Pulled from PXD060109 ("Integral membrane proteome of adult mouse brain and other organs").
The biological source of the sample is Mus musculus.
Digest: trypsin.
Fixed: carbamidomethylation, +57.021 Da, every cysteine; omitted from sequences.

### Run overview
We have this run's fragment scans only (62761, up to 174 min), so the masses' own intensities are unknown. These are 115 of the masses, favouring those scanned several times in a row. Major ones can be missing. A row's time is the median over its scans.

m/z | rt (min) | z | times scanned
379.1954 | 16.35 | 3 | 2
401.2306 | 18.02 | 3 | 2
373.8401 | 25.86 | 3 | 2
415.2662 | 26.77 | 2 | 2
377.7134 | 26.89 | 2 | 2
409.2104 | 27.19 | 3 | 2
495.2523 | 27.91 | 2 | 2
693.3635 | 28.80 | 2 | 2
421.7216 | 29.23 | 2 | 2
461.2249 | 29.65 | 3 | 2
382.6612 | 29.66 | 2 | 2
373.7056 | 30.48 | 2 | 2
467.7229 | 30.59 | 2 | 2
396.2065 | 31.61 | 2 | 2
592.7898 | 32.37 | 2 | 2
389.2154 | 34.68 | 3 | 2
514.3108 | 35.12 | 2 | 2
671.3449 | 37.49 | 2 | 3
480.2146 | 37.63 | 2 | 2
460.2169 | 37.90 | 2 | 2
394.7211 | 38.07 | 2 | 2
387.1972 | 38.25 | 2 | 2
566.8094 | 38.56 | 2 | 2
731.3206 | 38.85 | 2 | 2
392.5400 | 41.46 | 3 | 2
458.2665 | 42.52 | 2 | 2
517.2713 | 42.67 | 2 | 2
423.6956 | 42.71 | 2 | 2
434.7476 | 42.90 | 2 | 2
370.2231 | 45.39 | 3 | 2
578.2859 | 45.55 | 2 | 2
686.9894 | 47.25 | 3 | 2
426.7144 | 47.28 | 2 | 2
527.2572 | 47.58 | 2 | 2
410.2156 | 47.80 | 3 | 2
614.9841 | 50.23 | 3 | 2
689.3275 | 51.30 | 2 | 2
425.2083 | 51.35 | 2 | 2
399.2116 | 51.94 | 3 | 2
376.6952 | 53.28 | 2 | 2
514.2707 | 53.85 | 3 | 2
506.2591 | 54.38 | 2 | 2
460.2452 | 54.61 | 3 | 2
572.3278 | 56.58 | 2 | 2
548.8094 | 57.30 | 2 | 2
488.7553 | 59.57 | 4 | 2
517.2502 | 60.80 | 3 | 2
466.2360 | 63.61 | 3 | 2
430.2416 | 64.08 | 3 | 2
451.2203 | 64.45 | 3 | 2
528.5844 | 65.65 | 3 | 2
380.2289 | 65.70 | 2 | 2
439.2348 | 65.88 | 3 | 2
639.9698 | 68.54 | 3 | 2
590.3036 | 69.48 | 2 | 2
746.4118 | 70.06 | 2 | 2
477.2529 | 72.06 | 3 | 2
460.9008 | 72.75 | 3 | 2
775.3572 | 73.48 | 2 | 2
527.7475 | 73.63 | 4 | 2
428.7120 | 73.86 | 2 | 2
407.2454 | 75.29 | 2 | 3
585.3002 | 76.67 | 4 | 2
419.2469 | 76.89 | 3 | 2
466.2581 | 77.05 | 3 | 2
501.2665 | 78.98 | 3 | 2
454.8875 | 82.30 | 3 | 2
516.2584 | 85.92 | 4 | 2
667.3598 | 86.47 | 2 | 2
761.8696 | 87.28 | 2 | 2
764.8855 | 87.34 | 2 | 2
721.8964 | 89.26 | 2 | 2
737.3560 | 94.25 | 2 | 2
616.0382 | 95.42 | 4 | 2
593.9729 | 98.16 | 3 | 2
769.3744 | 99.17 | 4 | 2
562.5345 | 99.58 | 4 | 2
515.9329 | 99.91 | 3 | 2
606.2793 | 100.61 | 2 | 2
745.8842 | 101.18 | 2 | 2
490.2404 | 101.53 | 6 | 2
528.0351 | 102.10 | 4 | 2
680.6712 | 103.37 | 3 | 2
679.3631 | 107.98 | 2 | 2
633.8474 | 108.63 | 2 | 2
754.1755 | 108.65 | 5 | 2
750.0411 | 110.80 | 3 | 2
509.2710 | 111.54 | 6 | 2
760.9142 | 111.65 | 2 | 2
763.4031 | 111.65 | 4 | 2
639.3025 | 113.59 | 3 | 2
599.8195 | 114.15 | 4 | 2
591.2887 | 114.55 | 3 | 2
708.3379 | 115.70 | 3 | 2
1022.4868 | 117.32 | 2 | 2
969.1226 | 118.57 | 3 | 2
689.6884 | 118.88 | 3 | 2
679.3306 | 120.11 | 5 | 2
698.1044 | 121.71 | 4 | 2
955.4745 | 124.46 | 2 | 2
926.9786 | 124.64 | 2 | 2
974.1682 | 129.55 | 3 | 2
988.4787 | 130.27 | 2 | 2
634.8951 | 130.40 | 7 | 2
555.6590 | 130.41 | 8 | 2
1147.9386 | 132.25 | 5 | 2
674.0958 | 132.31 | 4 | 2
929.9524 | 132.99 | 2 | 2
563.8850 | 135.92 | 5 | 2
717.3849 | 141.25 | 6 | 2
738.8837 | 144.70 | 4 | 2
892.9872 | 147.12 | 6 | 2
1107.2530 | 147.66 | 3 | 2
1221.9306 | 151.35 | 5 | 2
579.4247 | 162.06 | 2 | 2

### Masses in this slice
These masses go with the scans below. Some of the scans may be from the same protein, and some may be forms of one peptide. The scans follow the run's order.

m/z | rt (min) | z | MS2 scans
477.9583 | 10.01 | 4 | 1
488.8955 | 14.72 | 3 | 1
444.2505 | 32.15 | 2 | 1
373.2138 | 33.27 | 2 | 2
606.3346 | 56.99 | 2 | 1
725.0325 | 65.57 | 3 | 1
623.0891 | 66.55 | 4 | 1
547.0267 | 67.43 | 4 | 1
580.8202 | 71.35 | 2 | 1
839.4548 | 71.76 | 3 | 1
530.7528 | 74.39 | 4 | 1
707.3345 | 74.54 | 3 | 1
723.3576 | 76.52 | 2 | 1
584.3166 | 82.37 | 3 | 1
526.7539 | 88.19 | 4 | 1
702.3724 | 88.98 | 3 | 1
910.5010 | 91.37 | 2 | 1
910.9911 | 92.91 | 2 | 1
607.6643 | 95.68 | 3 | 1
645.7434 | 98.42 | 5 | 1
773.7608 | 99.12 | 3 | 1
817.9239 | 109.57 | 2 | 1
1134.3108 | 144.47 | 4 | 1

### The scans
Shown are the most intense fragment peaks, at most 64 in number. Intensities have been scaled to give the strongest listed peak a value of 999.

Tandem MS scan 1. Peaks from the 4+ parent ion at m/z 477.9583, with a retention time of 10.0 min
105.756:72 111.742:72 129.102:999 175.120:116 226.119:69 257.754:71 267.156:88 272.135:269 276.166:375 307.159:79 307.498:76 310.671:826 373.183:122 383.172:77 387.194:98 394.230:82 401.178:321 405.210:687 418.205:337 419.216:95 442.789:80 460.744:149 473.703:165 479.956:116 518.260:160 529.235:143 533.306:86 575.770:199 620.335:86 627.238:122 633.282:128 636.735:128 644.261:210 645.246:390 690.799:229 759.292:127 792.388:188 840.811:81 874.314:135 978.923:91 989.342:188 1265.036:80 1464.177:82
Putative peptide: unassigned

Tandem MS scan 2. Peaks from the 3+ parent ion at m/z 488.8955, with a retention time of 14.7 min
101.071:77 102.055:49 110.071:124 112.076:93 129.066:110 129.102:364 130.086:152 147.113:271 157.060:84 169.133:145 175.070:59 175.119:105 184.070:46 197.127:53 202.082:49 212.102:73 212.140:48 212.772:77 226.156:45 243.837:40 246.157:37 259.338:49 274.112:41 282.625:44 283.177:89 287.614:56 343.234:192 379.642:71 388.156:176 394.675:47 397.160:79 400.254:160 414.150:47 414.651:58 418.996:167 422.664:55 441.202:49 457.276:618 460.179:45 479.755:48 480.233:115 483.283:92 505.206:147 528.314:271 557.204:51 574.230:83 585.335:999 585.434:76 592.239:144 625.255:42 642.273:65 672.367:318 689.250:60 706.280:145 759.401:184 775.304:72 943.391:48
Putative peptide: KM[Oxidation]NDSNSSGAGGPVK
Conf.: 99%
Fragment annotation:
101.071 77 internal GA-CO
102.055 49 n/a
110.071 124 n/a
112.076 93 n/a
129.066 110 internal GA
129.102 364 y1-H2O
130.086 152 y1-NH3
147.113 271 y1
157.060 84 internal SS-H2O
169.133 145 internal PV-CO
175.070 59 internal SS
175.119 105 n/a
184.070 46 internal SN-H2O
197.127 53 internal PV
202.082 49 internal SN
212.102 73 internal GGP
212.140 48 b2-CH4SO
212.772 77 n/a
226.156 45 n/a
243.837 40 n/a
246.157 37 n/a
259.338 49 n/a
274.112 41 n/a
282.625 44 n/a
283.177 89 n/a
287.614 56 n/a
343.234 192 y3
379.642 71 n/a
388.156 176 b7-H2O^2
394.675 47 n/a
397.160 79 b7^2
400.254 160 y4
414.150 47 n/a
414.651 58 n/a
418.996 167 n/a
422.664 55 n/a
441.202 49 n/a
457.276 618 y5
460.179 45 b9-H2O^2
479.755 48 n/a
480.233 115 n/a
483.283 92 n/a
505.206 147 b4
528.314 271 y6
557.204 51 n/a
574.230 83 b5-H2O
585.335 999 y7
585.434 76 n/a
592.239 144 b5
625.255 42 n/a
642.273 65 n/a
672.367 318 y8
689.250 60 b6-NH3
706.280 145 b6
759.401 184 y9
775.304 72 b7-H2O
943.391 48 n/a

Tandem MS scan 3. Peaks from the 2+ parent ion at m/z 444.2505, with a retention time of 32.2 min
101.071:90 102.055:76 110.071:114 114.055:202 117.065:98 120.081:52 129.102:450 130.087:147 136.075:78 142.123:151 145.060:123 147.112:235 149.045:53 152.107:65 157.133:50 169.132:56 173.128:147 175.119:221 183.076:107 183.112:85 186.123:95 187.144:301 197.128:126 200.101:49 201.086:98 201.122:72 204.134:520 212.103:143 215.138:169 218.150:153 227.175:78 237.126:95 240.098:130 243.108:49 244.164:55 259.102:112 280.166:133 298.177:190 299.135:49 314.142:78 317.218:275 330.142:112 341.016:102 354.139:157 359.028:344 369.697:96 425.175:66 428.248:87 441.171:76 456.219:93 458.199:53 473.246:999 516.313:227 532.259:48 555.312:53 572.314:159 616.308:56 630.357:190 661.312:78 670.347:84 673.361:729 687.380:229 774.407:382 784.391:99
Putative peptide: LTTVPNSR
Conf.: 98%
Fragment annotation:
101.071 90 n/a
102.055 76 n/a
110.071 114 n/a
114.055 202 n/a
117.065 98 n/a
120.081 52 n/a
129.102 450 n/a
130.087 147 n/a
136.075 78 n/a
142.123 151 n/a
145.060 123 n/a
147.112 235 n/a
149.045 53 n/a
152.107 65 n/a
157.133 50 n/a
169.132 56 n/a
173.128 147 n/a
175.119 221 y1
183.076 107 n/a
183.112 85 n/a
186.123 95 n/a
187.144 301 a2
197.128 126 b2-H2O
200.101 49 n/a
201.086 98 n/a
201.122 72 n/a
204.134 520 n/a
212.103 143 n/a
215.138 169 b2
218.150 153 n/a
227.175 78 n/a
237.126 95 y4^2
240.098 130 n/a
243.108 49 n/a
244.164 55 n/a
259.102 112 n/a
280.166 133 n/a
298.177 190 b3-H2O
299.135 49 internal PNS
314.142 78 n/a
317.218 275 n/a
330.142 112 n/a
341.016 102 n/a
354.139 157 n/a
359.028 344 n/a
369.697 96 n/a
425.175 66 n/a
428.248 87 n/a
441.171 76 n/a
456.219 93 y4-NH3
458.199 53 n/a
473.246 999 y4
516.313 227 n/a
532.259 48 n/a
555.312 53 n/a
572.314 159 y5
616.308 56 n/a
630.357 190 n/a
661.312 78 n/a
670.347 84 n/a
673.361 729 y6
687.380 229 n/a
774.407 382 y7
784.391 99 n/a

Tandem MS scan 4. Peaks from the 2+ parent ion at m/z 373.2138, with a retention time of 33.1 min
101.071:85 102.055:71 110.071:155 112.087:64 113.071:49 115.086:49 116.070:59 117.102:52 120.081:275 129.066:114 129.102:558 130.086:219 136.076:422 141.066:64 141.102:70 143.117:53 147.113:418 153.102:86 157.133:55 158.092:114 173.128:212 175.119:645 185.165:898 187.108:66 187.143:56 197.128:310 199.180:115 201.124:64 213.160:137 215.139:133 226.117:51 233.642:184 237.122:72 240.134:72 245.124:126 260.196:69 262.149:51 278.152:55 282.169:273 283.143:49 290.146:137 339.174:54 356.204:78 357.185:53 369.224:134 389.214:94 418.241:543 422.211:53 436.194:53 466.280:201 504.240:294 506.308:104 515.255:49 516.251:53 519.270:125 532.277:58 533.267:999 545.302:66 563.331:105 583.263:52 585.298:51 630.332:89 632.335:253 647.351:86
Putative peptide: LVDGVSR
Conf.: 98%
Fragment annotation:
101.071 85 n/a
102.055 71 n/a
110.071 155 n/a
112.087 64 immonium R-NH3
113.071 49 n/a
115.086 49 n/a
116.070 59 n/a
117.102 52 n/a
120.081 275 n/a
129.066 114 n/a
129.102 558 n/a
130.086 219 n/a
136.076 422 n/a
141.066 64 n/a
141.102 70 n/a
143.117 53 n/a
147.113 418 n/a
153.102 86 n/a
157.133 55 n/a
158.092 114 y1-NH3
173.128 212 n/a
175.119 645 y1
185.165 898 a2
187.108 66 n/a
187.143 56 n/a
197.128 310 n/a
199.180 115 n/a
201.124 64 n/a
213.160 137 b2
215.139 133 n/a
226.117 51 n/a
233.642 184 n/a
237.122 72 n/a
240.134 72 n/a
245.124 126 y2-NH3
260.196 69 n/a
262.149 51 y2
278.152 55 n/a
282.169 273 n/a
283.143 49 n/a
290.146 137 n/a
339.174 54 n/a
356.204 78 n/a
357.185 53 n/a
369.224 134 n/a
389.214 94 n/a
418.241 543 y4
422.211 53 n/a
436.194 53 n/a
466.280 201 n/a
504.240 294 n/a
506.308 104 n/a
515.255 49 y5-H2O
516.251 53 n/a
519.270 125 n/a
532.277 58 n/a
533.267 999 y5
545.302 66 n/a
563.331 105 n/a
583.263 52 n/a
585.298 51 n/a
630.332 89 n/a
632.335 253 y6
647.351 86 n/a

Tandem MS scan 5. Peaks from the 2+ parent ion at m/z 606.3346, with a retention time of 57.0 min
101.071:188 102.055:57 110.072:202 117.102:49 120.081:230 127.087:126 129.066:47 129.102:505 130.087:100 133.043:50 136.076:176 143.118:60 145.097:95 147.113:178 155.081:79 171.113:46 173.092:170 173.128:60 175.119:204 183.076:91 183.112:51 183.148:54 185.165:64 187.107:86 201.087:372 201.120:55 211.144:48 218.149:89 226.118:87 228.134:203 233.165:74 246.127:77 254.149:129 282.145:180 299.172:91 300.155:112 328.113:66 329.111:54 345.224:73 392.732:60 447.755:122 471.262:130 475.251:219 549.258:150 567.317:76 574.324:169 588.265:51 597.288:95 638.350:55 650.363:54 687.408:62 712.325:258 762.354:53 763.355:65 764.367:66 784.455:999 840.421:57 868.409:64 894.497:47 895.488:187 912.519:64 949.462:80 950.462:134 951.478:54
Putative peptide: EAVQPLVGAEAK
Conf.: 99%
Fragment annotation:
101.071 188 immonium Q
102.055 57 a1
110.072 202 n/a
117.102 49 n/a
120.081 230 n/a
127.087 126 n/a
129.066 47 internal GA
129.102 505 y1-H2O
130.087 100 y1-NH3
133.043 50 n/a
136.076 176 n/a
143.118 60 internal AV-CO
145.097 95 n/a
147.113 178 y1
155.081 79 n/a
171.113 46 internal AV
173.092 170 a2
173.128 60 n/a
175.119 204 n/a
183.076 91 b2-H2O
183.112 51 n/a
183.148 54 internal PL-CO
185.165 64 n/a
187.107 86 n/a
201.087 372 b2
201.120 55 n/a
211.144 48 internal PL
218.149 89 y2
226.118 87 internal QP
228.134 203 internal VQ
233.165 74 n/a
246.127 77 n/a
254.149 129 n/a
282.145 180 b3-H2O
299.172 91 internal AVQ
300.155 112 b3
328.113 66 n/a
329.111 54 n/a
345.224 73 n/a
392.732 60 y8^2
447.755 122 y9-H2O^2
471.262 130 n/a
475.251 219 y5
549.258 150 n/a
567.317 76 internal PLVGAE
574.324 169 y6
588.265 51 n/a
597.288 95 n/a
638.350 55 b6
650.363 54 n/a
687.408 62 y7
712.325 258 n/a
762.354 53 n/a
763.355 65 n/a
764.367 66 n/a
784.455 999 y8
840.421 57 n/a
868.409 64 n/a
894.497 47 y9-H2O
895.488 187 y9-NH3
912.519 64 y9
949.462 80 n/a
950.462 134 n/a
951.478 54 n/a

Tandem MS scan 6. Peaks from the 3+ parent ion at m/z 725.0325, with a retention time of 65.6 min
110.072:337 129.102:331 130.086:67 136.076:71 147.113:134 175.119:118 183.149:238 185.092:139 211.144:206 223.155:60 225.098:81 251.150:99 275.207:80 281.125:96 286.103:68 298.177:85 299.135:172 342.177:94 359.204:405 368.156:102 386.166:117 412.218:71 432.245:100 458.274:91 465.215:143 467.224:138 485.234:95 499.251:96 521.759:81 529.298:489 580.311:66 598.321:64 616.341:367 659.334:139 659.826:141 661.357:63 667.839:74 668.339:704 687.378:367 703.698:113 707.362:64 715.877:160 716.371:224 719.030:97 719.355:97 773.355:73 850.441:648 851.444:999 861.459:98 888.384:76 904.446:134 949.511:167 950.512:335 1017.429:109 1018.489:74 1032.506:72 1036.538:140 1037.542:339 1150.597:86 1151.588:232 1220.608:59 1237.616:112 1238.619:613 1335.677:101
Putative peptide: HSNLM[Oxidation]LEDLDKSQEEIKK
Conf.: 60%
Fragment annotation:
110.072 337 immonium H
129.102 331 y1-H2O
130.086 67 y1-NH3
136.076 71 n/a
147.113 134 y1
175.119 118 n/a
183.149 238 n/a
185.092 139 n/a
211.144 206 n/a
223.155 60 n/a
225.098 81 b2
251.150 99 n/a
275.207 80 y2
281.125 96 n/a
286.103 68 n/a
298.177 85 n/a
299.135 172 n/a
342.177 94 n/a
359.204 405 n/a
368.156 102 n/a
386.166 117 n/a
412.218 71 n/a
432.245 100 n/a
458.274 91 n/a
465.215 143 n/a
467.224 138 n/a
485.234 95 n/a
499.251 96 n/a
521.759 81 n/a
529.298 489 n/a
580.311 66 n/a
598.321 64 n/a
616.341 367 n/a
659.334 139 n/a
659.826 141 n/a
661.357 63 n/a
667.839 74 n/a
668.339 704 n/a
687.378 367 n/a
703.698 113 prec-CH4SO^3
707.362 64 n/a
715.877 160 n/a
716.371 224 n/a
719.030 97 prec-H2O^3
719.355 97 prec-NH3^3
773.355 73 n/a
850.441 648 n/a
851.444 999 n/a
861.459 98 y7
888.384 76 n/a
904.446 134 n/a
949.511 167 n/a
950.512 335 n/a
1017.429 109 n/a
1018.489 74 n/a
1032.506 72 n/a
1036.538 140 n/a
1037.542 339 n/a
1150.597 86 n/a
1151.588 232 n/a
1220.608 59 n/a
1237.616 112 n/a
1238.619 613 n/a
1335.677 101 n/a
Probably mixed in: LPSNSVYAGTVPSR [z=2] - y1 175.119, b2 211.144, b3 298.177, y3 359.204, b4 412.218, y4 458.274, b5 499.251, b6 598.321, y6 616.341, y7 687.378, y8 850.441, y9 949.511, y10 1036.538, y12 1237.616

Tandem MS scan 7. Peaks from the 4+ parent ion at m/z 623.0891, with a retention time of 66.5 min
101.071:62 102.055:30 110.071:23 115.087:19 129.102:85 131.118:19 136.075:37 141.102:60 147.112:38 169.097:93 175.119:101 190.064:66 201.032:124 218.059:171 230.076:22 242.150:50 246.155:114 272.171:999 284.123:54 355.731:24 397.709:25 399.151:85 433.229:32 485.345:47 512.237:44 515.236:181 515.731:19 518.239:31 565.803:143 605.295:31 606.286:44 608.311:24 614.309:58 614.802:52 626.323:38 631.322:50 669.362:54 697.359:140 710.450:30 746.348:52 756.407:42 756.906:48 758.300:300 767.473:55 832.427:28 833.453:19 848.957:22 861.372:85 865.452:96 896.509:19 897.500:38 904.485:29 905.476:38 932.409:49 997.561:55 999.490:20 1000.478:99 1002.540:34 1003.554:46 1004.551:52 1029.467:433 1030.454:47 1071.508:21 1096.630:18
Putative peptide: SPRPTSAPAIAQ[Deamidated]SQVTEGPGAPIKK
Conf.: 50%
Alternative assignments: SPRPTSAPAIAQSQ[Deamidated]VTEGPGAPIKK (35%)
Fragment annotation (first sequence):
101.071 62 immonium Q
102.055 30 immonium E
110.071 23 n/a
115.087 19 n/a
129.102 85 y1-H2O
131.118 19 n/a
136.075 37 n/a
141.102 60 n/a
147.112 38 y1
169.097 93 n/a
175.119 101 n/a
190.064 66 n/a
201.032 124 n/a
218.059 171 n/a
230.076 22 n/a
242.150 50 n/a
246.155 114 n/a
272.171 999 n/a
284.123 54 n/a
355.731 24 y7^2
397.709 25 b8^2
399.151 85 n/a
433.229 32 b9^2
485.345 47 y4
512.237 44 n/a
515.236 181 n/a
515.731 19 n/a
518.239 31 n/a
565.803 143 n/a
605.295 31 n/a
606.286 44 n/a
608.311 24 b6-H2O
614.309 58 n/a
614.802 52 n/a
626.323 38 b6
631.322 50 n/a
669.362 54 a7
697.359 140 b7
710.450 30 y7
746.348 52 n/a
756.407 42 y15^2
756.906 48 y15^2 isotope
758.300 300 n/a
767.473 55 y8
832.427 28 n/a
833.453 19 n/a
848.957 22 n/a
861.372 85 n/a
865.452 96 b9
896.509 19 y9
897.500 38 n/a
904.485 29 n/a
905.476 38 n/a
932.409 49 n/a
997.561 55 y10
999.490 20 n/a
1000.478 99 n/a
1002.540 34 n/a
1003.554 46 n/a
1004.551 52 n/a
1029.467 433 n/a
1030.454 47 n/a
1071.508 21 n/a
1096.630 18 y11

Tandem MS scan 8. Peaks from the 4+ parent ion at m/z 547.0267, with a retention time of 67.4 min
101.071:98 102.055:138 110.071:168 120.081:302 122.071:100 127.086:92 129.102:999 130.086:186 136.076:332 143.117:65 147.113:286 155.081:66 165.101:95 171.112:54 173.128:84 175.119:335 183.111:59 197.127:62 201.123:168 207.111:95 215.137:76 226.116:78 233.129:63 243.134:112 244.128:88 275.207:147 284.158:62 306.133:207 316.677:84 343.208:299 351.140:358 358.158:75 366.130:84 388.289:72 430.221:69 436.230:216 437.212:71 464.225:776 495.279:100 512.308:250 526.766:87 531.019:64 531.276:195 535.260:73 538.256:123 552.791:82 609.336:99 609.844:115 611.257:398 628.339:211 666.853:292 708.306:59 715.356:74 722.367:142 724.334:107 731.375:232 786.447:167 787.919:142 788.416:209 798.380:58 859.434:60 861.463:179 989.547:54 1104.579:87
Putative peptide: [Formyl]-HSNLMLEDLDKSQEEIKK
Conf.: 65%
Alternative assignments: HS[Formyl]NLMLEDLDKSQEEIKK (5%)
Fragment annotation (first sequence):
101.071 98 immonium Q
102.055 138 immonium E
110.071 168 immonium H
120.081 302 n/a
122.071 100 n/a
127.086 92 n/a
129.102 999 y1-H2O
130.086 186 y1-NH3
136.076 332 n/a
143.117 65 n/a
147.113 286 y1
155.081 66 n/a
165.101 95 n/a
171.112 54 n/a
173.128 84 n/a
175.119 335 n/a
183.111 59 n/a
197.127 62 n/a
201.123 168 n/a
207.111 95 n/a
215.137 76 n/a
226.116 78 n/a
233.129 63 n/a
243.134 112 n/a
244.128 88 n/a
275.207 147 y2
284.158 62 n/a
306.133 207 b5^2
316.677 84 n/a
343.208 299 n/a
351.140 358 n/a
358.158 75 internal LED
366.130 84 n/a
388.289 72 y3
430.221 69 n/a
436.230 216 n/a
437.212 71 n/a
464.225 776 n/a
495.279 100 y8^2
512.308 250 n/a
526.766 87 n/a
531.019 64 n/a
531.276 195 n/a
535.260 73 n/a
538.256 123 n/a
552.791 82 y9^2
609.336 99 y10^2
609.844 115 n/a
611.257 398 b5
628.339 211 n/a
666.853 292 y11^2
708.306 59 n/a
715.356 74 n/a
722.367 142 y12-H2O^2
724.334 107 b6
731.375 232 y12^2
786.447 167 n/a
787.919 142 y13^2
788.416 209 y13^2 isotope
798.380 58 n/a
859.434 60 n/a
861.463 179 y7
989.547 54 y8
1104.579 87 y9

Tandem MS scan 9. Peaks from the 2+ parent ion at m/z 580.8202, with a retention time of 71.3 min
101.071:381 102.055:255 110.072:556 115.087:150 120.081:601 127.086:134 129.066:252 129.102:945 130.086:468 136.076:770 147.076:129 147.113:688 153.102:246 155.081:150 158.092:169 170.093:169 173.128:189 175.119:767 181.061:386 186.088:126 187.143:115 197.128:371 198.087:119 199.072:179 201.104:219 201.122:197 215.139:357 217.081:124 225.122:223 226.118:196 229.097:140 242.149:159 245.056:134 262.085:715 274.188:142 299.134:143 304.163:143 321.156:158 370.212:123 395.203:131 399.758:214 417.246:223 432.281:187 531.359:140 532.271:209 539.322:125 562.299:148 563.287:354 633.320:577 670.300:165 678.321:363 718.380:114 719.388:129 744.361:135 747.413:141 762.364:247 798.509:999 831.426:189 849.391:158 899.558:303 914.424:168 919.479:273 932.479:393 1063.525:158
Putative peptide: NM[Oxidation]TPGIVTALK
Conf.: 99%
Fragment annotation:
101.071 381 n/a
102.055 255 n/a
110.072 556 n/a
115.087 150 n/a
120.081 601 n/a
127.086 134 n/a
129.066 252 n/a
129.102 945 y1-H2O
130.086 468 y1-NH3
136.076 770 n/a
147.076 129 n/a
147.113 688 y1
153.102 246 n/a
155.081 150 n/a
158.092 169 n/a
170.093 169 n/a
173.128 189 n/a
175.119 767 n/a
181.061 386 n/a
186.088 126 n/a
187.143 115 n/a
197.128 371 n/a
198.087 119 b2-CH4SO
199.072 179 n/a
201.104 219 n/a
201.122 197 n/a
215.139 357 n/a
217.081 124 n/a
225.122 223 n/a
226.118 196 n/a
229.097 140 n/a
242.149 159 n/a
245.056 134 b2-NH3
262.085 715 b2
274.188 142 n/a
299.134 143 b3-CH4SO
304.163 143 n/a
321.156 158 n/a
370.212 123 n/a
395.203 131 n/a
399.758 214 y8^2
417.246 223 n/a
432.281 187 y4
531.359 140 n/a
532.271 209 n/a
539.322 125 internal PGIVTA
562.299 148 n/a
563.287 354 n/a
633.320 577 n/a
670.300 165 n/a
678.321 363 n/a
718.380 114 n/a
719.388 129 n/a
744.361 135 n/a
747.413 141 n/a
762.364 247 n/a
798.509 999 y8
831.426 189 n/a
849.391 158 n/a
899.558 303 y9
914.424 168 n/a
919.479 273 n/a
932.479 393 n/a
1063.525 158 n/a

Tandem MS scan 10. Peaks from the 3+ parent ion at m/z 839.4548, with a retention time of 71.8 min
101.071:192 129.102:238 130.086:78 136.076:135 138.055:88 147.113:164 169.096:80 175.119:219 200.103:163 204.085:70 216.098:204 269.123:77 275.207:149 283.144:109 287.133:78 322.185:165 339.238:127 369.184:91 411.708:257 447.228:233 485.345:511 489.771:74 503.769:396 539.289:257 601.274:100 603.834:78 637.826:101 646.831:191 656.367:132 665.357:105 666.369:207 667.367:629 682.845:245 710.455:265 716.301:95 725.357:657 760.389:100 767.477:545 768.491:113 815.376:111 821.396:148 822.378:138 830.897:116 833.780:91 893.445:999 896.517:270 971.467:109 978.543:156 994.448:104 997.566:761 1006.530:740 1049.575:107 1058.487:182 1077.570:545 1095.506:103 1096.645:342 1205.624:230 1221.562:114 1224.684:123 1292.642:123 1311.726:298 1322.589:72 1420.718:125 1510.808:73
Putative peptide: [Formyl]-SPRPTSAPAIAQSQVTEGPGAPIKK
Conf.: 80%
Alternative assignments: S[Formyl]PRPTSAPAIAQSQVTEGPGAPIKK (5%)
Fragment annotation (first sequence):
101.071 192 immonium Q
129.102 238 y1-H2O
130.086 78 y1-NH3
136.076 135 n/a
138.055 88 n/a
147.113 164 y1
169.096 80 internal AP
175.119 219 n/a
200.103 163 internal AQ
204.085 70 n/a
216.098 204 internal QS
269.123 77 internal AQS-H2O
275.207 149 y2
283.144 109 n/a
287.133 78 internal AQS
322.185 165 n/a
339.238 127 internal PIK
369.184 91 b3
411.708 257 b8^2
447.228 233 b9^2
485.345 511 y4
489.771 74 n/a
503.769 396 b10^2
539.289 257 b11^2
601.274 100 n/a
603.834 78 n/a
637.826 101 b13-H2O^2
646.831 191 b13^2
656.367 132 y13^2
665.357 105 n/a
666.369 207 n/a
667.367 629 n/a
682.845 245 n/a
710.455 265 y7
716.301 95 n/a
725.357 657 b7
760.389 100 b15^2
767.477 545 y8
768.491 113 n/a
815.376 111 n/a
821.396 148 n/a
822.378 138 n/a
830.897 116 n/a
833.780 91 prec-NH3^3
893.445 999 b9
896.517 270 y9
971.467 109 n/a
978.543 156 n/a
994.448 104 n/a
997.566 761 y10
1006.530 740 b10
1049.575 107 a11
1058.487 182 n/a
1077.570 545 b11
1095.506 103 n/a
1096.645 342 y11
1205.624 230 b12
1221.562 114 n/a
1224.684 123 y12
1292.642 123 n/a
1311.726 298 y13
1322.589 72 n/a
1420.718 125 b14
1510.808 73 y15

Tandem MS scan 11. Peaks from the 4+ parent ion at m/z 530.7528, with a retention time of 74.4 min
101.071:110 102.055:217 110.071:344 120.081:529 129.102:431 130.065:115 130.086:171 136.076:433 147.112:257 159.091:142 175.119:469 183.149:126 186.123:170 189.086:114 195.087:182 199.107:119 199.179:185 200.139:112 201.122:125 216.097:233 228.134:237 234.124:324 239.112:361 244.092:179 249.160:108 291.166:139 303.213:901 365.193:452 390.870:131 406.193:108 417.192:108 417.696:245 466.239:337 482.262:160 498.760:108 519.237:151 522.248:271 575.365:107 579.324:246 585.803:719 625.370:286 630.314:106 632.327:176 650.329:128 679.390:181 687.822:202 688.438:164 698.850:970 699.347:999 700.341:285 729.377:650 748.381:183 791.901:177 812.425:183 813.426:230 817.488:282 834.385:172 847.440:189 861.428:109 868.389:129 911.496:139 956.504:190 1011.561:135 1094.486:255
Putative peptide: NFM[Oxidation]ESVPEPRPSEWDKR
Conf.: 90%
Fragment annotation:
101.071 110 n/a
102.055 217 immonium E
110.071 344 n/a
120.081 529 immonium F
129.102 431 n/a
130.065 115 n/a
130.086 171 n/a
136.076 433 n/a
147.112 257 n/a
159.091 142 immonium W
175.119 469 y1
183.149 126 n/a
186.123 170 n/a
189.086 114 n/a
195.087 182 n/a
199.107 119 n/a
199.179 185 n/a
200.139 112 n/a
201.122 125 n/a
216.097 233 n/a
228.134 237 n/a
234.124 324 a2
239.112 361 n/a
244.092 179 n/a
249.160 108 n/a
291.166 139 n/a
303.213 901 y2
365.193 452 n/a
390.870 131 y9^3
406.193 108 n/a
417.192 108 n/a
417.696 245 n/a
466.239 337 y11^3
482.262 160 n/a
498.760 108 n/a
519.237 151 n/a
522.248 271 n/a
575.365 107 n/a
579.324 246 n/a
585.803 719 y9^2
625.370 286 n/a
630.314 106 n/a
632.327 176 n/a
650.329 128 y10^2
679.390 181 n/a
687.822 202 n/a
688.438 164 n/a
698.850 970 y11^2
699.347 999 y11^2 isotope
700.341 285 n/a
729.377 650 n/a
748.381 183 y12^2
791.901 177 y13^2
812.425 183 n/a
813.426 230 n/a
817.488 282 n/a
834.385 172 n/a
847.440 189 n/a
861.428 109 n/a
868.389 129 n/a
911.496 139 n/a
956.504 190 n/a
1011.561 135 n/a
1094.486 255 n/a

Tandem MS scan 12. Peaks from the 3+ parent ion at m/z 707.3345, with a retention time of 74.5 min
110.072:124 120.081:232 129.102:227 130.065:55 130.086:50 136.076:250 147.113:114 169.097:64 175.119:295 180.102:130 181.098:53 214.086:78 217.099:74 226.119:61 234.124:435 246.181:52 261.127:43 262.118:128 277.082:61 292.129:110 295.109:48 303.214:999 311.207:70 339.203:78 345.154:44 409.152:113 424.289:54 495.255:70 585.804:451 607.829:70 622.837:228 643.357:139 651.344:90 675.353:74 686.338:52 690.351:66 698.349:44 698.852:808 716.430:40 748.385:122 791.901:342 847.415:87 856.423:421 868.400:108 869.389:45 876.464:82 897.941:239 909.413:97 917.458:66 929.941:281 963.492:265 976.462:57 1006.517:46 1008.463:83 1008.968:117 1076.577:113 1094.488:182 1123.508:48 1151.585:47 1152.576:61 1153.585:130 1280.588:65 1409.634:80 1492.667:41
The same neutral mass as scan 11, in a different charge state and at about the same time. Shared peaks include that scan's y1, y2, y9^2, y11^2, y12^2 and y13^2.
Putative peptide: NFM[Oxidation]ESVPEPRPSEWDKR
Conf.: 99%
Fragment annotation:
110.072 124 n/a
120.081 232 immonium F
129.102 227 n/a
130.065 55 n/a
130.086 50 n/a
136.076 250 n/a
147.113 114 n/a
169.097 64 n/a
175.119 295 y1
180.102 130 n/a
181.098 53 n/a
214.086 78 n/a
217.099 74 n/a
226.119 61 n/a
234.124 435 a2
246.181 52 n/a
261.127 43 n/a
262.118 128 b2
277.082 61 n/a
292.129 110 n/a
295.109 48 internal FM[Oxidation]
303.214 999 y2
311.207 70 n/a
339.203 78 n/a
345.154 44 b3-CH4SO
409.152 113 b3
424.289 54 n/a
495.255 70 n/a
585.804 451 y9^2
607.829 70 n/a
622.837 228 n/a
643.357 139 n/a
651.344 90 n/a
675.353 74 n/a
686.338 52 n/a
690.351 66 n/a
698.349 44 n/a
698.852 808 y11^2
716.430 40 n/a
748.385 122 y12^2
791.901 342 y13^2
847.415 87 y14-H2O^2
856.423 421 y14^2
868.400 108 n/a
869.389 45 n/a
876.464 82 n/a
897.941 239 y15-CH4SO^2
909.413 97 n/a
917.458 66 n/a
929.941 281 y15^2
963.492 265 n/a
976.462 57 n/a
1006.517 46 n/a
1008.463 83 n/a
1008.968 117 n/a
1076.577 113 n/a
1094.488 182 n/a
1123.508 48 n/a
1151.585 47 n/a
1152.576 61 n/a
1153.585 130 n/a
1280.588 65 n/a
1409.634 80 n/a
1492.667 41 n/a

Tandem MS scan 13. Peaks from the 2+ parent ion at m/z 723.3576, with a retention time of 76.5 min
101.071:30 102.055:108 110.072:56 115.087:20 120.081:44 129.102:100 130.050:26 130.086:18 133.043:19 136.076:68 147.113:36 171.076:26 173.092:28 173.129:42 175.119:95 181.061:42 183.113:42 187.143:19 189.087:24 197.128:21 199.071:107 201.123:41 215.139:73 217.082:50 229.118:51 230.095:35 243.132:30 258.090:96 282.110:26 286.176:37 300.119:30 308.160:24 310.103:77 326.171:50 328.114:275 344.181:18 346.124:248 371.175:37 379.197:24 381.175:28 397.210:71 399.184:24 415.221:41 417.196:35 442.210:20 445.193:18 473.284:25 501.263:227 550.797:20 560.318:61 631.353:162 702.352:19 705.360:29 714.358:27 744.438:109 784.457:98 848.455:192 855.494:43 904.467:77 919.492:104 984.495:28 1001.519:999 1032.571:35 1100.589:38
Putative peptide: ESEVPCIASGQLR
Conf.: 99%
Fragment annotation:
101.071 30 immonium Q
102.055 108 a1
110.072 56 n/a
115.087 20 n/a
120.081 44 n/a
129.102 100 n/a
130.050 26 n/a
130.086 18 n/a
133.043 19 immonium C(cam)
136.076 68 n/a
147.113 36 n/a
171.076 26 n/a
173.092 28 n/a
173.129 42 n/a
175.119 95 y1
181.061 42 n/a
183.113 42 n/a
187.143 19 n/a
189.087 24 a2
197.128 21 internal VP
199.071 107 b2-H2O
201.123 41 internal EV-CO
215.139 73 n/a
217.082 50 b2
229.118 51 internal EV
230.095 35 internal PC-CO
243.132 30 n/a
258.090 96 internal PC
282.110 26 n/a
286.176 37 n/a
300.119 30 n/a
308.160 24 internal EVP-H2O
310.103 77 n/a
326.171 50 internal EVP
328.114 275 b3-H2O
344.181 18 n/a
346.124 248 b3
371.175 37 internal PCI
379.197 24 n/a
381.175 28 n/a
397.210 71 n/a
399.184 24 n/a
415.221 41 n/a
417.196 35 a4
442.210 20 internal PCIA
445.193 18 b4
473.284 25 y4
501.263 227 y9^2
550.797 20 y10^2
560.318 61 y5
631.353 162 y6
702.352 19 n/a
705.360 29 n/a
714.358 27 n/a
744.438 109 y7
784.457 98 n/a
848.455 192 n/a
855.494 43 n/a
904.467 77 y8
919.492 104 n/a
984.495 28 y9-NH3
1001.519 999 y9
1032.571 35 n/a
1100.589 38 y10

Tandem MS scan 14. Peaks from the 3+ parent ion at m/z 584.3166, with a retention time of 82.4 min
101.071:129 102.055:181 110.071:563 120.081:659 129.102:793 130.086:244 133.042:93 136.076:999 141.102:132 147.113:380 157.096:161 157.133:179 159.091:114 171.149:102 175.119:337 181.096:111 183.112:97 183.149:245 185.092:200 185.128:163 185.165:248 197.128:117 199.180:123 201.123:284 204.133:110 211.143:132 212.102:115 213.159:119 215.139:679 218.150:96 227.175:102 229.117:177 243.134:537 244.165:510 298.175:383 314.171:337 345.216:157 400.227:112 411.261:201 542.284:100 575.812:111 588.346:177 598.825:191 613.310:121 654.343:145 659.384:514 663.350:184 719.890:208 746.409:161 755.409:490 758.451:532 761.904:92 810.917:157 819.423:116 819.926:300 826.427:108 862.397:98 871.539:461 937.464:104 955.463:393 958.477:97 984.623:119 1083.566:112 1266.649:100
Putative peptide: no peptide assigned
Part of the spectrum fits: SPILVATAVAAR [z=2] - y1 175.119, b2 185.092, b3 298.175, b4 411.261, y6 588.346, y7 659.384, y8 758.451, y9 871.539, y10 984.623

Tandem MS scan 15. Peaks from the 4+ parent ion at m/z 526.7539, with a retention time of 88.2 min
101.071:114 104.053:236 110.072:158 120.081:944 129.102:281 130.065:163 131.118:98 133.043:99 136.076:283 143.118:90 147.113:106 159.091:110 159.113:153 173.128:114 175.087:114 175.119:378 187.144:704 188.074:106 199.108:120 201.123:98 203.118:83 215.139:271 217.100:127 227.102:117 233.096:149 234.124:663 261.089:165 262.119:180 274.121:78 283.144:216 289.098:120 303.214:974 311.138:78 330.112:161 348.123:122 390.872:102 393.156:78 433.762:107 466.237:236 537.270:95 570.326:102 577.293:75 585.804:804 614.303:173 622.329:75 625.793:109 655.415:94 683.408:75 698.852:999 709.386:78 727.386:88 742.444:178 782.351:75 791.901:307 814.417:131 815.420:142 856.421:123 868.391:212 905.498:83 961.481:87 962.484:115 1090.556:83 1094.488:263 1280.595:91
Relative to scan 12, the neutral mass is about 16.00 Da lighter. Recurring here: that scan's b2, y1, y2, y9^2, y11^2, y13^2 and y14^2. Shifted by that mass: that scan's b3 to 393.156.
Putative peptide: NFMESVPEPRPSEWDKR
Conf.: 99%
Fragment annotation:
101.071 114 n/a
104.053 236 immonium M
110.072 158 n/a
120.081 944 immonium F
129.102 281 n/a
130.065 163 n/a
131.118 98 n/a
133.043 99 n/a
136.076 283 n/a
143.118 90 n/a
147.113 106 n/a
159.091 110 immonium W
159.113 153 n/a
173.128 114 n/a
175.087 114 n/a
175.119 378 y1
187.144 704 n/a
188.074 106 n/a
199.108 120 internal PE-CO
201.123 98 n/a
203.118 83 n/a
215.139 271 n/a
217.100 127 n/a
227.102 117 internal PE
233.096 149 internal ME-CO
234.124 663 a2
261.089 165 internal ME
262.119 180 b2
274.121 78 n/a
283.144 216 n/a
289.098 120 n/a
303.214 974 y2
311.138 78 n/a
330.112 161 internal MES-H2O
348.123 122 internal MES
390.872 102 y9^3
393.156 78 b3
433.762 107 n/a
466.237 236 y11^3
537.270 95 n/a
570.326 102 n/a
577.293 75 y9-NH3^2
585.804 804 y9^2
614.303 173 n/a
622.329 75 n/a
625.793 109 n/a
655.415 94 n/a
683.408 75 n/a
698.852 999 y11^2
709.386 78 n/a
727.386 88 n/a
742.444 178 n/a
782.351 75 n/a
791.901 307 y13^2
814.417 131 n/a
815.420 142 n/a
856.421 123 y14^2
868.391 212 n/a
905.498 83 n/a
961.481 87 n/a
962.484 115 n/a
1090.556 83 n/a
1094.488 263 n/a
1280.595 91 n/a

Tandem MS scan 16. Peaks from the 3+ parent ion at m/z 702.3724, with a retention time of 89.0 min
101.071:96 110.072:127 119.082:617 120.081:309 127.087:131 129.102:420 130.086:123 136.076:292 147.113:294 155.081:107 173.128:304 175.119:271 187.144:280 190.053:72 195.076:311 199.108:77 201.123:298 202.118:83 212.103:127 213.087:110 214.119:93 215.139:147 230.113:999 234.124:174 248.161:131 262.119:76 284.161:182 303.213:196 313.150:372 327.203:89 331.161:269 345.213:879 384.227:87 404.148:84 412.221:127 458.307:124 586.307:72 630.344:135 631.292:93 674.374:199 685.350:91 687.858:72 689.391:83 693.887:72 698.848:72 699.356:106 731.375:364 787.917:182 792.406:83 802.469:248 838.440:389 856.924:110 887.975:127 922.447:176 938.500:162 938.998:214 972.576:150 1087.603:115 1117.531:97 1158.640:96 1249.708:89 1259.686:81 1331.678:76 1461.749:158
Putative peptide: TQTVTISDTAN[Deamidated]AVKSEIPTK
Conf.: 99%
Fragment annotation:
101.071 96 immonium Q
110.072 127 n/a
119.082 617 n/a
120.081 309 n/a
127.087 131 n/a
129.102 420 y1-H2O
130.086 123 y1-NH3
136.076 292 n/a
147.113 294 y1
155.081 107 n/a
173.128 304 internal TV-CO
175.119 271 n/a
187.144 280 internal TI-CO
190.053 72 n/a
195.076 311 n/a
199.108 77 internal PT
201.123 298 internal TV
202.118 83 a2
212.103 127 b2-H2O
213.087 110 b2-NH3
214.119 93 n/a
215.139 147 internal TI
230.113 999 b2
234.124 174 n/a
248.161 131 y2
262.119 76 n/a
284.161 182 n/a
303.213 196 n/a
313.150 372 b3-H2O
327.203 89 y3-H2O
331.161 269 b3
345.213 879 y3
384.227 87 n/a
404.148 84 n/a
412.221 127 b4-H2O
458.307 124 n/a
586.307 72 n/a
630.344 135 y12^2
631.292 93 n/a
674.374 199 y6
685.350 91 n/a
687.858 72 y13^2
689.391 83 n/a
693.887 72 n/a
698.848 72 n/a
699.356 106 n/a
731.375 364 y14^2
787.917 182 y15^2
792.406 83 n/a
802.469 248 y7
838.440 389 y16^2
856.924 110 n/a
887.975 127 y17^2
922.447 176 n/a
938.500 162 y18^2
938.998 214 y18^2 isotope
972.576 150 y9
1087.603 115 y10
1117.531 97 n/a
1158.640 96 y11
1249.708 89 n/a
1259.686 81 y12
1331.678 76 n/a
1461.749 158 y14

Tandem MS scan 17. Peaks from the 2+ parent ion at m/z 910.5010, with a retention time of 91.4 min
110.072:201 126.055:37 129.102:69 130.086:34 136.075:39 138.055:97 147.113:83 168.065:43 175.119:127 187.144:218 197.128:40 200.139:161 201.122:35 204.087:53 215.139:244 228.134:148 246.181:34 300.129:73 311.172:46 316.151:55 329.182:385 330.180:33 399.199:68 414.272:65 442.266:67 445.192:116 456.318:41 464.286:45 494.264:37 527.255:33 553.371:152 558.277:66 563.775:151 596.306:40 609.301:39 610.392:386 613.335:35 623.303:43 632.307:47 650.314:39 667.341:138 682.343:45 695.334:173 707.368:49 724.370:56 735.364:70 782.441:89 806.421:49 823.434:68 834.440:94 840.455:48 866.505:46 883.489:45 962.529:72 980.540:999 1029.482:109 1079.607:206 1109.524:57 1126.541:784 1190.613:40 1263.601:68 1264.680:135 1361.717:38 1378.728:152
Putative peptide: TLNINGQVPTGDGPPLVK
Conf.: 99%
Fragment annotation:
110.072 201 n/a
126.055 37 n/a
129.102 69 y1-H2O
130.086 34 y1-NH3
136.075 39 n/a
138.055 97 n/a
147.113 83 y1
168.065 43 n/a
175.119 127 n/a
187.144 218 a2
197.128 40 b2-H2O
200.139 161 internal LN-CO
201.122 35 n/a
204.087 53 n/a
215.139 244 b2
228.134 148 internal LN
246.181 34 y2
300.129 73 internal NGQ
311.172 46 b3-H2O
316.151 55 n/a
329.182 385 b3
330.180 33 n/a
399.199 68 internal NING
414.272 65 a4
442.266 67 b4
445.192 116 n/a
456.318 41 y4
464.286 45 n/a
494.264 37 n/a
527.255 33 n/a
553.371 152 y5
558.277 66 n/a
563.775 151 n/a
596.306 40 b6-NH3
609.301 39 n/a
610.392 386 y6
613.335 35 b6
623.303 43 n/a
632.307 47 n/a
650.314 39 n/a
667.341 138 n/a
682.343 45 n/a
695.334 173 n/a
707.368 49 n/a
724.370 56 n/a
735.364 70 n/a
782.441 89 y8
806.421 49 n/a
823.434 68 b8-NH3
834.440 94 n/a
840.455 48 b8
866.505 46 n/a
883.489 45 y9
962.529 72 y10-H2O
980.540 999 y10
1029.482 109 n/a
1079.607 206 y11
1109.524 57 n/a
1126.541 784 n/a
1190.613 40 n/a
1263.601 68 n/a
1264.680 135 y13
1361.717 38 y14-NH3
1378.728 152 y14

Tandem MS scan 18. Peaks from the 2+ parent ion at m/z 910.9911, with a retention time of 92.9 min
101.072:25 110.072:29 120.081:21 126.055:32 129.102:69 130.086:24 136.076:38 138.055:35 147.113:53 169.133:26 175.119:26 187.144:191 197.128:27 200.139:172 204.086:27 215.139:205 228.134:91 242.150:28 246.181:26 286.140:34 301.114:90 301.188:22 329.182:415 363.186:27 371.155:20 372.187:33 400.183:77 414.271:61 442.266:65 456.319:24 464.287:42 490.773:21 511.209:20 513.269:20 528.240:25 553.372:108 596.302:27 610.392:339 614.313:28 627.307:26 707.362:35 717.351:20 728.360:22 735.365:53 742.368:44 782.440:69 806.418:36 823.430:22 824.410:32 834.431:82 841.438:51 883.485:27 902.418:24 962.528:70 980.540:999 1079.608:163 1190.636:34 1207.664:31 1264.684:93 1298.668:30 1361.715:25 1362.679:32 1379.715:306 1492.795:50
Against scan 17, the neutral mass is about 0.98 Da heavier. Shared peaks include that scan's y4, y5, y6, y8, y9, y10, y11 and y13. Shifted by that mass: scan 17's b6 to 614.313, b8 to 841.438, y14 to 1379.715.
Putative peptide: TLNIN[Deamidated]GQVPTGDGPPLVK
Conf.: 99%
Fragment annotation:
101.072 25 immonium Q
110.072 29 n/a
120.081 21 n/a
126.055 32 n/a
129.102 69 y1-H2O
130.086 24 y1-NH3
136.076 38 n/a
138.055 35 n/a
147.113 53 y1
169.133 26 n/a
175.119 26 n/a
187.144 191 a2
197.128 27 b2-H2O
200.139 172 internal LN-CO
204.086 27 n/a
215.139 205 b2
228.134 91 internal LN
242.150 28 n/a
246.181 26 y2
286.140 34 internal IN[Deamidated]G
301.114 90 internal N[Deamidated]GQ
301.188 22 a3
329.182 415 b3
363.186 27 n/a
371.155 20 internal PTGD
372.187 33 n/a
400.183 77 internal NIN[Deamidated]G
414.271 61 a4
442.266 65 b4
456.319 24 y4
464.287 42 n/a
490.773 21 y10^2
511.209 20 n/a
513.269 20 n/a
528.240 25 n/a
553.372 108 y5
596.302 27 b6-H2O
610.392 339 y6
614.313 28 b6
627.307 26 n/a
707.362 35 n/a
717.351 20 n/a
728.360 22 n/a
735.365 53 n/a
742.368 44 b7
782.440 69 y8
806.418 36 n/a
823.430 22 b8-H2O
824.410 32 b8-NH3
834.431 82 n/a
841.438 51 b8
883.485 27 y9
902.418 24 n/a
962.528 70 y10-H2O
980.540 999 y10
1079.608 163 y11
1190.636 34 y12-NH3
1207.664 31 y12
1264.684 93 y13
1298.668 30 n/a
1361.715 25 y14-H2O
1362.679 32 y14-NH3
1379.715 306 y14
1492.795 50 y15

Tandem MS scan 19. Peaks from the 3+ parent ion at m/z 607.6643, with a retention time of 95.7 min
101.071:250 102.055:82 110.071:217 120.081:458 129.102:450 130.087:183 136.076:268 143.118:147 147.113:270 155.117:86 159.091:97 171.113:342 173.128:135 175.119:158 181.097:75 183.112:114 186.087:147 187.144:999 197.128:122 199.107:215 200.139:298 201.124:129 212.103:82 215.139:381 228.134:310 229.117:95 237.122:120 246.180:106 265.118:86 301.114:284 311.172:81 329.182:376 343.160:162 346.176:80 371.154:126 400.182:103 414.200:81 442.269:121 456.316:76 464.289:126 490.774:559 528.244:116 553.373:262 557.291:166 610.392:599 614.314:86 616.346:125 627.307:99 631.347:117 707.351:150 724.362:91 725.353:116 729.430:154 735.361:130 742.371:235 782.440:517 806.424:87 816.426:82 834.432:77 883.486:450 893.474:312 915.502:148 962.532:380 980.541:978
Same neutral mass as scan 18, in a different charge state, but 3 min later. The peaks in common include that scan's y2, y4, y5, y6, y8, y9, y10 and y10^2.
Putative peptide: TLNIN[Deamidated]GQVPTGDGPPLVK
Conf.: 98%
Fragment annotation:
101.071 250 immonium Q
102.055 82 n/a
110.071 217 n/a
120.081 458 n/a
129.102 450 y1-H2O
130.087 183 y1-NH3
136.076 268 n/a
143.118 147 n/a
147.113 270 y1
155.117 86 n/a
159.091 97 n/a
171.113 342 internal PT-CO
173.128 135 n/a
175.119 158 n/a
181.097 75 internal PT-H2O
183.112 114 n/a
186.087 147 internal GQ
187.144 999 a2
197.128 122 b2-H2O
199.107 215 internal PT
200.139 298 internal LN-CO
201.124 129 internal IN[Deamidated]-CO
212.103 82 n/a
215.139 381 b2
228.134 310 internal LN
229.117 95 internal IN[Deamidated]
237.122 120 n/a
246.180 106 y2
265.118 86 n/a
301.114 284 internal N[Deamidated]GQ
311.172 81 b3-H2O
329.182 376 b3
343.160 162 internal NIN[Deamidated]
346.176 80 n/a
371.154 126 internal PTGD
400.182 103 internal NIN[Deamidated]G
414.200 81 internal IN[Deamidated]GQ
442.269 121 b4
456.316 76 y4
464.289 126 n/a
490.774 559 y10^2
528.244 116 n/a
553.373 262 y5
557.291 166 b5
610.392 599 y6
614.314 86 b6
616.346 125 n/a
627.307 99 n/a
631.347 117 n/a
707.351 150 n/a
724.362 91 b7-H2O
725.353 116 b7-NH3
729.430 154 n/a
735.361 130 n/a
742.371 235 b7
782.440 517 y8
806.424 87 n/a
816.426 82 n/a
834.432 77 n/a
883.486 450 y9
893.474 312 n/a
915.502 148 n/a
962.532 380 y10-H2O
980.541 978 y10

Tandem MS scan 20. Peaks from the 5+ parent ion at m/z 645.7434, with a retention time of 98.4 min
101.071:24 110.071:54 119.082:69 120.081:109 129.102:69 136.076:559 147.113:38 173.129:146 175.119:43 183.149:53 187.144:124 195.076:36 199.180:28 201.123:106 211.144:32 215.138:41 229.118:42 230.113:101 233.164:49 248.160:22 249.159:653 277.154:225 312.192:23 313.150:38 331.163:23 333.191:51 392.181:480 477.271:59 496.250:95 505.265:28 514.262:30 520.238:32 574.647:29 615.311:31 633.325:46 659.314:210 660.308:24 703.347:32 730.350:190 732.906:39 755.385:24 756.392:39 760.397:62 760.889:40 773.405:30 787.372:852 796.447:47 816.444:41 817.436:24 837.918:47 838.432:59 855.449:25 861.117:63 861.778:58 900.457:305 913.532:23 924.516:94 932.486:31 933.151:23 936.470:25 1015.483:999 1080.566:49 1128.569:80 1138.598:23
Compared with scan 16, the neutral mass is about 1119.59 Da heavier. Shared peaks include that scan's b2, b3, y1 and y2.
Putative peptide: TQTVTISDTAN[Deamidated]AVKSEIPTKDVPIVHTETK
Conf.: 70%
Fragment annotation:
101.071 24 immonium Q
110.071 54 immonium H
119.082 69 n/a
120.081 109 n/a
129.102 69 y1-H2O
136.076 559 n/a
147.113 38 y1
173.129 146 n/a
175.119 43 n/a
183.149 53 n/a
187.144 124 n/a
195.076 36 n/a
199.180 28 n/a
201.123 106 n/a
211.144 32 n/a
215.138 41 n/a
229.118 42 n/a
230.113 101 b2
233.164 49 n/a
248.160 22 y2
249.159 653 n/a
277.154 225 n/a
312.192 23 n/a
313.150 38 b3-H2O
331.163 23 b3
333.191 51 n/a
392.181 480 n/a
477.271 59 n/a
496.250 95 n/a
505.265 28 n/a
514.262 30 n/a
520.238 32 n/a
574.647 29 n/a
615.311 31 y5
633.325 46 n/a
659.314 210 n/a
660.308 24 n/a
703.347 32 n/a
730.350 190 n/a
732.906 39 y13^2
755.385 24 n/a
756.392 39 n/a
760.397 62 n/a
760.889 40 n/a
773.405 30 n/a
787.372 852 n/a
796.447 47 n/a
816.444 41 n/a
817.436 24 n/a
837.918 47 n/a
838.432 59 n/a
855.449 25 n/a
861.117 63 y24^3
861.778 58 n/a
900.457 305 n/a
913.532 23 n/a
924.516 94 y8
932.486 31 y26^3
933.151 23 n/a
936.470 25 n/a
1015.483 999 n/a
1080.566 49 n/a
1128.569 80 n/a
1138.598 23 y10

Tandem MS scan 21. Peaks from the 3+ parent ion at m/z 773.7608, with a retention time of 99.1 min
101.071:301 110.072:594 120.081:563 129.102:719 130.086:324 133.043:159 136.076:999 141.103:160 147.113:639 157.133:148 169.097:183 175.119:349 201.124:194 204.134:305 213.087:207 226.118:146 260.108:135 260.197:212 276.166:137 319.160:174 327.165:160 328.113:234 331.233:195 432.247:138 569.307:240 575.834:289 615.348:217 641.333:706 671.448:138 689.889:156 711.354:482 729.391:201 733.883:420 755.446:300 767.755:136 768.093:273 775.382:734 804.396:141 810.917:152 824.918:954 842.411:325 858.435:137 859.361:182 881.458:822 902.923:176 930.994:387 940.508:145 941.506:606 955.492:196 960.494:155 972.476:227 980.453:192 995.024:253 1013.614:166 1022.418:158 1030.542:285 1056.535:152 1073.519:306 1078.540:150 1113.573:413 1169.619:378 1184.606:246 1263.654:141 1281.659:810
Putative peptide: RIVITGDADIDHDQVLVQAIK
Conf.: 99%
Fragment annotation:
101.071 301 immonium Q
110.072 594 immonium H
120.081 563 n/a
129.102 719 y1-H2O
130.086 324 y1-NH3
133.043 159 n/a
136.076 999 n/a
141.103 160 n/a
147.113 639 y1
157.133 148 n/a
169.097 183 n/a
175.119 349 n/a
201.124 194 n/a
204.134 305 n/a
213.087 207 n/a
226.118 146 n/a
260.108 135 n/a
260.197 212 y2
276.166 137 n/a
319.160 174 n/a
327.165 160 n/a
328.113 234 n/a
331.233 195 y3
432.247 138 n/a
569.307 240 n/a
575.834 289 y10^2
615.348 217 n/a
641.333 706 n/a
671.448 138 y6
689.889 156 y12^2
711.354 482 b13^2
729.391 201 n/a
733.883 420 n/a
755.446 300 b7
767.755 136 prec-H2O^3
768.093 273 prec-NH3^3
775.382 734 b14^2
804.396 141 n/a
810.917 152 n/a
824.918 954 b15^2
842.411 325 n/a
858.435 137 n/a
859.361 182 n/a
881.458 822 b16^2
902.923 176 n/a
930.994 387 b17^2
940.508 145 n/a
941.506 606 b9
955.492 196 n/a
960.494 155 n/a
972.476 227 n/a
980.453 192 n/a
995.024 253 b18^2
1013.614 166 n/a
1022.418 158 n/a
1030.542 285 b19^2
1056.535 152 n/a
1073.519 306 n/a
1078.540 150 n/a
1113.573 413 n/a
1169.619 378 b11
1184.606 246 n/a
1263.654 141 n/a
1281.659 810 n/a
Probably mixed in: VGTCVSEGSYPAGTLSWHLDGK [z=3] - y2 204.134, y3 319.160, y4 432.247, y5 569.307, y7 842.411, y10 1113.573, y11 1184.606, y12 1281.659

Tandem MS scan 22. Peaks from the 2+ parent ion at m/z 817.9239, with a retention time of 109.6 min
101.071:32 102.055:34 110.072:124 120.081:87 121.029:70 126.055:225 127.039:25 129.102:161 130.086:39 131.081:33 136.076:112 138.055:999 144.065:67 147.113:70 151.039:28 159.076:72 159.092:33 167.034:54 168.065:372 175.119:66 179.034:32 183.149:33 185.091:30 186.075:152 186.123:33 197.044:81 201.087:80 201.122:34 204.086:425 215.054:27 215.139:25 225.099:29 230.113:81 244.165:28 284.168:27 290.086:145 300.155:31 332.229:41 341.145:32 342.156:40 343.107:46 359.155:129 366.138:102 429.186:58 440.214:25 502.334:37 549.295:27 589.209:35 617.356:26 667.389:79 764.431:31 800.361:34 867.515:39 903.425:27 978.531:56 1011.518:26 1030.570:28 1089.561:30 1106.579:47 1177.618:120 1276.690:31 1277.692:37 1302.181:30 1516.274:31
Putative peptide: SAAEVAQDVFDAVGKK
Conf.: 99%
Fragment annotation:
101.071 32 immonium Q
102.055 34 immonium E
110.072 124 n/a
120.081 87 immonium F
121.029 70 n/a
126.055 225 n/a
127.039 25 n/a
129.102 161 y1-H2O
130.086 39 y1-NH3
131.081 33 a2
136.076 112 n/a
138.055 999 n/a
144.065 67 n/a
147.113 70 y1
151.039 28 n/a
159.076 72 b2
159.092 33 n/a
167.034 54 n/a
168.065 372 n/a
175.119 66 n/a
179.034 32 n/a
183.149 33 n/a
185.091 30 n/a
186.075 152 n/a
186.123 33 n/a
197.044 81 n/a
201.087 80 n/a
201.122 34 n/a
204.086 425 n/a
215.054 27 n/a
215.139 25 n/a
225.099 29 n/a
230.113 81 b3
244.165 28 n/a
284.168 27 n/a
290.086 145 n/a
300.155 31 n/a
332.229 41 y3
341.145 32 b4-H2O
342.156 40 n/a
343.107 46 n/a
359.155 129 b4
366.138 102 n/a
429.186 58 n/a
440.214 25 b5-H2O
502.334 37 y5
549.295 27 n/a
589.209 35 n/a
617.356 26 y6
667.389 79 n/a
764.431 31 y7
800.361 34 n/a
867.515 39 n/a
903.425 27 n/a
978.531 56 y9
1011.518 26 n/a
1030.570 28 n/a
1089.561 30 y10-NH3
1106.579 47 y10
1177.618 120 y11
1276.690 31 y12
1277.692 37 y12 isotope
1302.181 30 n/a
1516.274 31 n/a

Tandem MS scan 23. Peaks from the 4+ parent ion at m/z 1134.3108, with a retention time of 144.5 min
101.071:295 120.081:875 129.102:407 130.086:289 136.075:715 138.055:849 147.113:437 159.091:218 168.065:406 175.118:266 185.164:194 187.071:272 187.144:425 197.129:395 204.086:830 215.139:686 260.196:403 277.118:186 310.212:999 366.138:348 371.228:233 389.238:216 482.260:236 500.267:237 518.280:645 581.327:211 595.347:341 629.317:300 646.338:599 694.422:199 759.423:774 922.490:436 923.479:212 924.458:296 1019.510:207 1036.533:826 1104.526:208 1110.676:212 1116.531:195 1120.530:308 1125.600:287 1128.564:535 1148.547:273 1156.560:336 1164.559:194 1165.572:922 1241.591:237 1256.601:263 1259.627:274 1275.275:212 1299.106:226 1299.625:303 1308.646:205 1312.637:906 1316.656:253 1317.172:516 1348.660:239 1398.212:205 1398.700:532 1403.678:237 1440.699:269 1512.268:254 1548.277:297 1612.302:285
Putative peptide: LTIVDAVGFGDQINKDDSYRPIVDYIDAQFENYLQEELK
Conf.: 90%
Fragment annotation:
101.071 295 immonium Q
120.081 875 immonium F
129.102 407 y1-H2O
130.086 289 y1-NH3
136.075 715 immonium Y
138.055 849 n/a
147.113 437 y1
159.091 218 n/a
168.065 406 n/a
175.118 266 n/a
185.164 194 n/a
187.071 272 internal DA
187.144 425 a2
197.129 395 b2-H2O
204.086 830 n/a
215.139 686 b2
260.196 403 y2
277.118 186 internal FE
310.212 999 b3-H2O
366.138 348 n/a
371.228 233 y3-H2O
389.238 216 y3
482.260 236 n/a
500.267 237 y4-H2O
518.280 645 y4
581.327 211 n/a
595.347 341 b6-H2O
629.317 300 y5-NH3
646.338 599 y5
694.422 199 n/a
759.423 774 y6
922.490 436 y7
923.479 212 n/a
924.458 296 n/a
1019.510 207 y8-NH3
1036.533 826 y8
1104.526 208 n/a
1110.676 212 n/a
1116.531 195 n/a
1120.530 308 n/a
1125.600 287 n/a
1128.564 535 n/a
1148.547 273 y9-NH3
1156.560 336 n/a
1164.559 194 n/a
1165.572 922 y9
1241.591 237 n/a
1256.601 263 n/a
1259.627 274 n/a
1275.275 212 n/a
1299.106 226 n/a
1299.625 303 n/a
1308.646 205 n/a
1312.637 906 y10
1316.656 253 b24^2
1317.172 516 n/a
1348.660 239 n/a
1398.212 205 b25^2
1398.700 532 n/a
1403.678 237 n/a
1440.699 269 y11
1512.268 254 b27^2
1548.277 297 n/a
1612.302 285 n/a

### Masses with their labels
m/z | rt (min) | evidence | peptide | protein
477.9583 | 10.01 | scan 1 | not assigned | -
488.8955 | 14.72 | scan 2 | KM[Oxidation]NDSNSSGAGGPVK | Rab8b
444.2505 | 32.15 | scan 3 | LTTVPNSR | Fpr1
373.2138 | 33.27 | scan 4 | LVDGVSR | Cd163
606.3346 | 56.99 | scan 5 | EAVQPLVGAEAK | Slc38a10
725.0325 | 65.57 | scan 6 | HSNLM[Oxidation]LEDLDKSQEEIKK (uncertain) | Epb41, if the peptide is right
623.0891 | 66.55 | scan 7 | SPRPTSAPAIAQ[Deamidated]SQVTEGPGAPIKK (site uncertain) | Epb41
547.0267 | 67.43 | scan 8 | [Formyl]-HSNLMLEDLDKSQEEIKK (uncertain) | Epb41, if the peptide is right
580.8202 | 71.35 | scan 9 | NM[Oxidation]TPGIVTALK | Fpr1
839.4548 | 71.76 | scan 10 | [Formyl]-SPRPTSAPAIAQSQVTEGPGAPIKK (site uncertain) | Epb41
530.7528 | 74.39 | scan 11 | NFM[Oxidation]ESVPEPRPSEWDKR | Epb41
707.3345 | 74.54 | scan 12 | NFM[Oxidation]ESVPEPRPSEWDKR | Epb41
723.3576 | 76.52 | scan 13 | ESEVPCIASGQLR | Cd163
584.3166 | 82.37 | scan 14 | not assigned | -
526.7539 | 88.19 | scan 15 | NFMESVPEPRPSEWDKR | Epb41
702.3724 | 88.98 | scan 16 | TQTVTISDTAN[Deamidated]AVKSEIPTK | Epb41
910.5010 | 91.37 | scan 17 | TLNINGQVPTGDGPPLVK | Epb41
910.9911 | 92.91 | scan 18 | TLNIN[Deamidated]GQVPTGDGPPLVK | Epb41
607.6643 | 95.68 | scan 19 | TLNIN[Deamidated]GQVPTGDGPPLVK | Epb41
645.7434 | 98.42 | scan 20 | TQTVTISDTAN[Deamidated]AVKSEIPTKDVPIVHTETK (uncertain) | Epb41, if the peptide is right
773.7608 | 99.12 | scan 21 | RIVITGDADIDHDQVLVQAIK | Epb41
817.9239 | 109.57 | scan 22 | SAAEVAQDVFDAVGKK | Dhrs7b
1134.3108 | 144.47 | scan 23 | LTIVDAVGFGDQINKDDSYRPIVDYIDAQFENYLQEELK | Septin8

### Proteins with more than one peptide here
- Scans 3 and 9: 2 peptides of fMet-Leu-Phe receptor (Fpr1, P33766). These scans cover residues 172-179 and 285-295 of its 364 residues.
- Scans 4 and 13: 2 peptides of Scavenger receptor cysteine-rich type 1 protein M130 (Cd163, Q2VLH6). These scans cover residues 267-273 and 708-720 of its 1121 residues.
- Scans 7, 10, 11, 12, 15, 16, 17, 18, 19 and 21: 5 peptides of Protein 4.1 (Epb41, P48193). These scans cover residues 556-580, 685-701, 710-747 and 813-833 of its 858 residues. Scans 6, 8 and 20 may belong here too.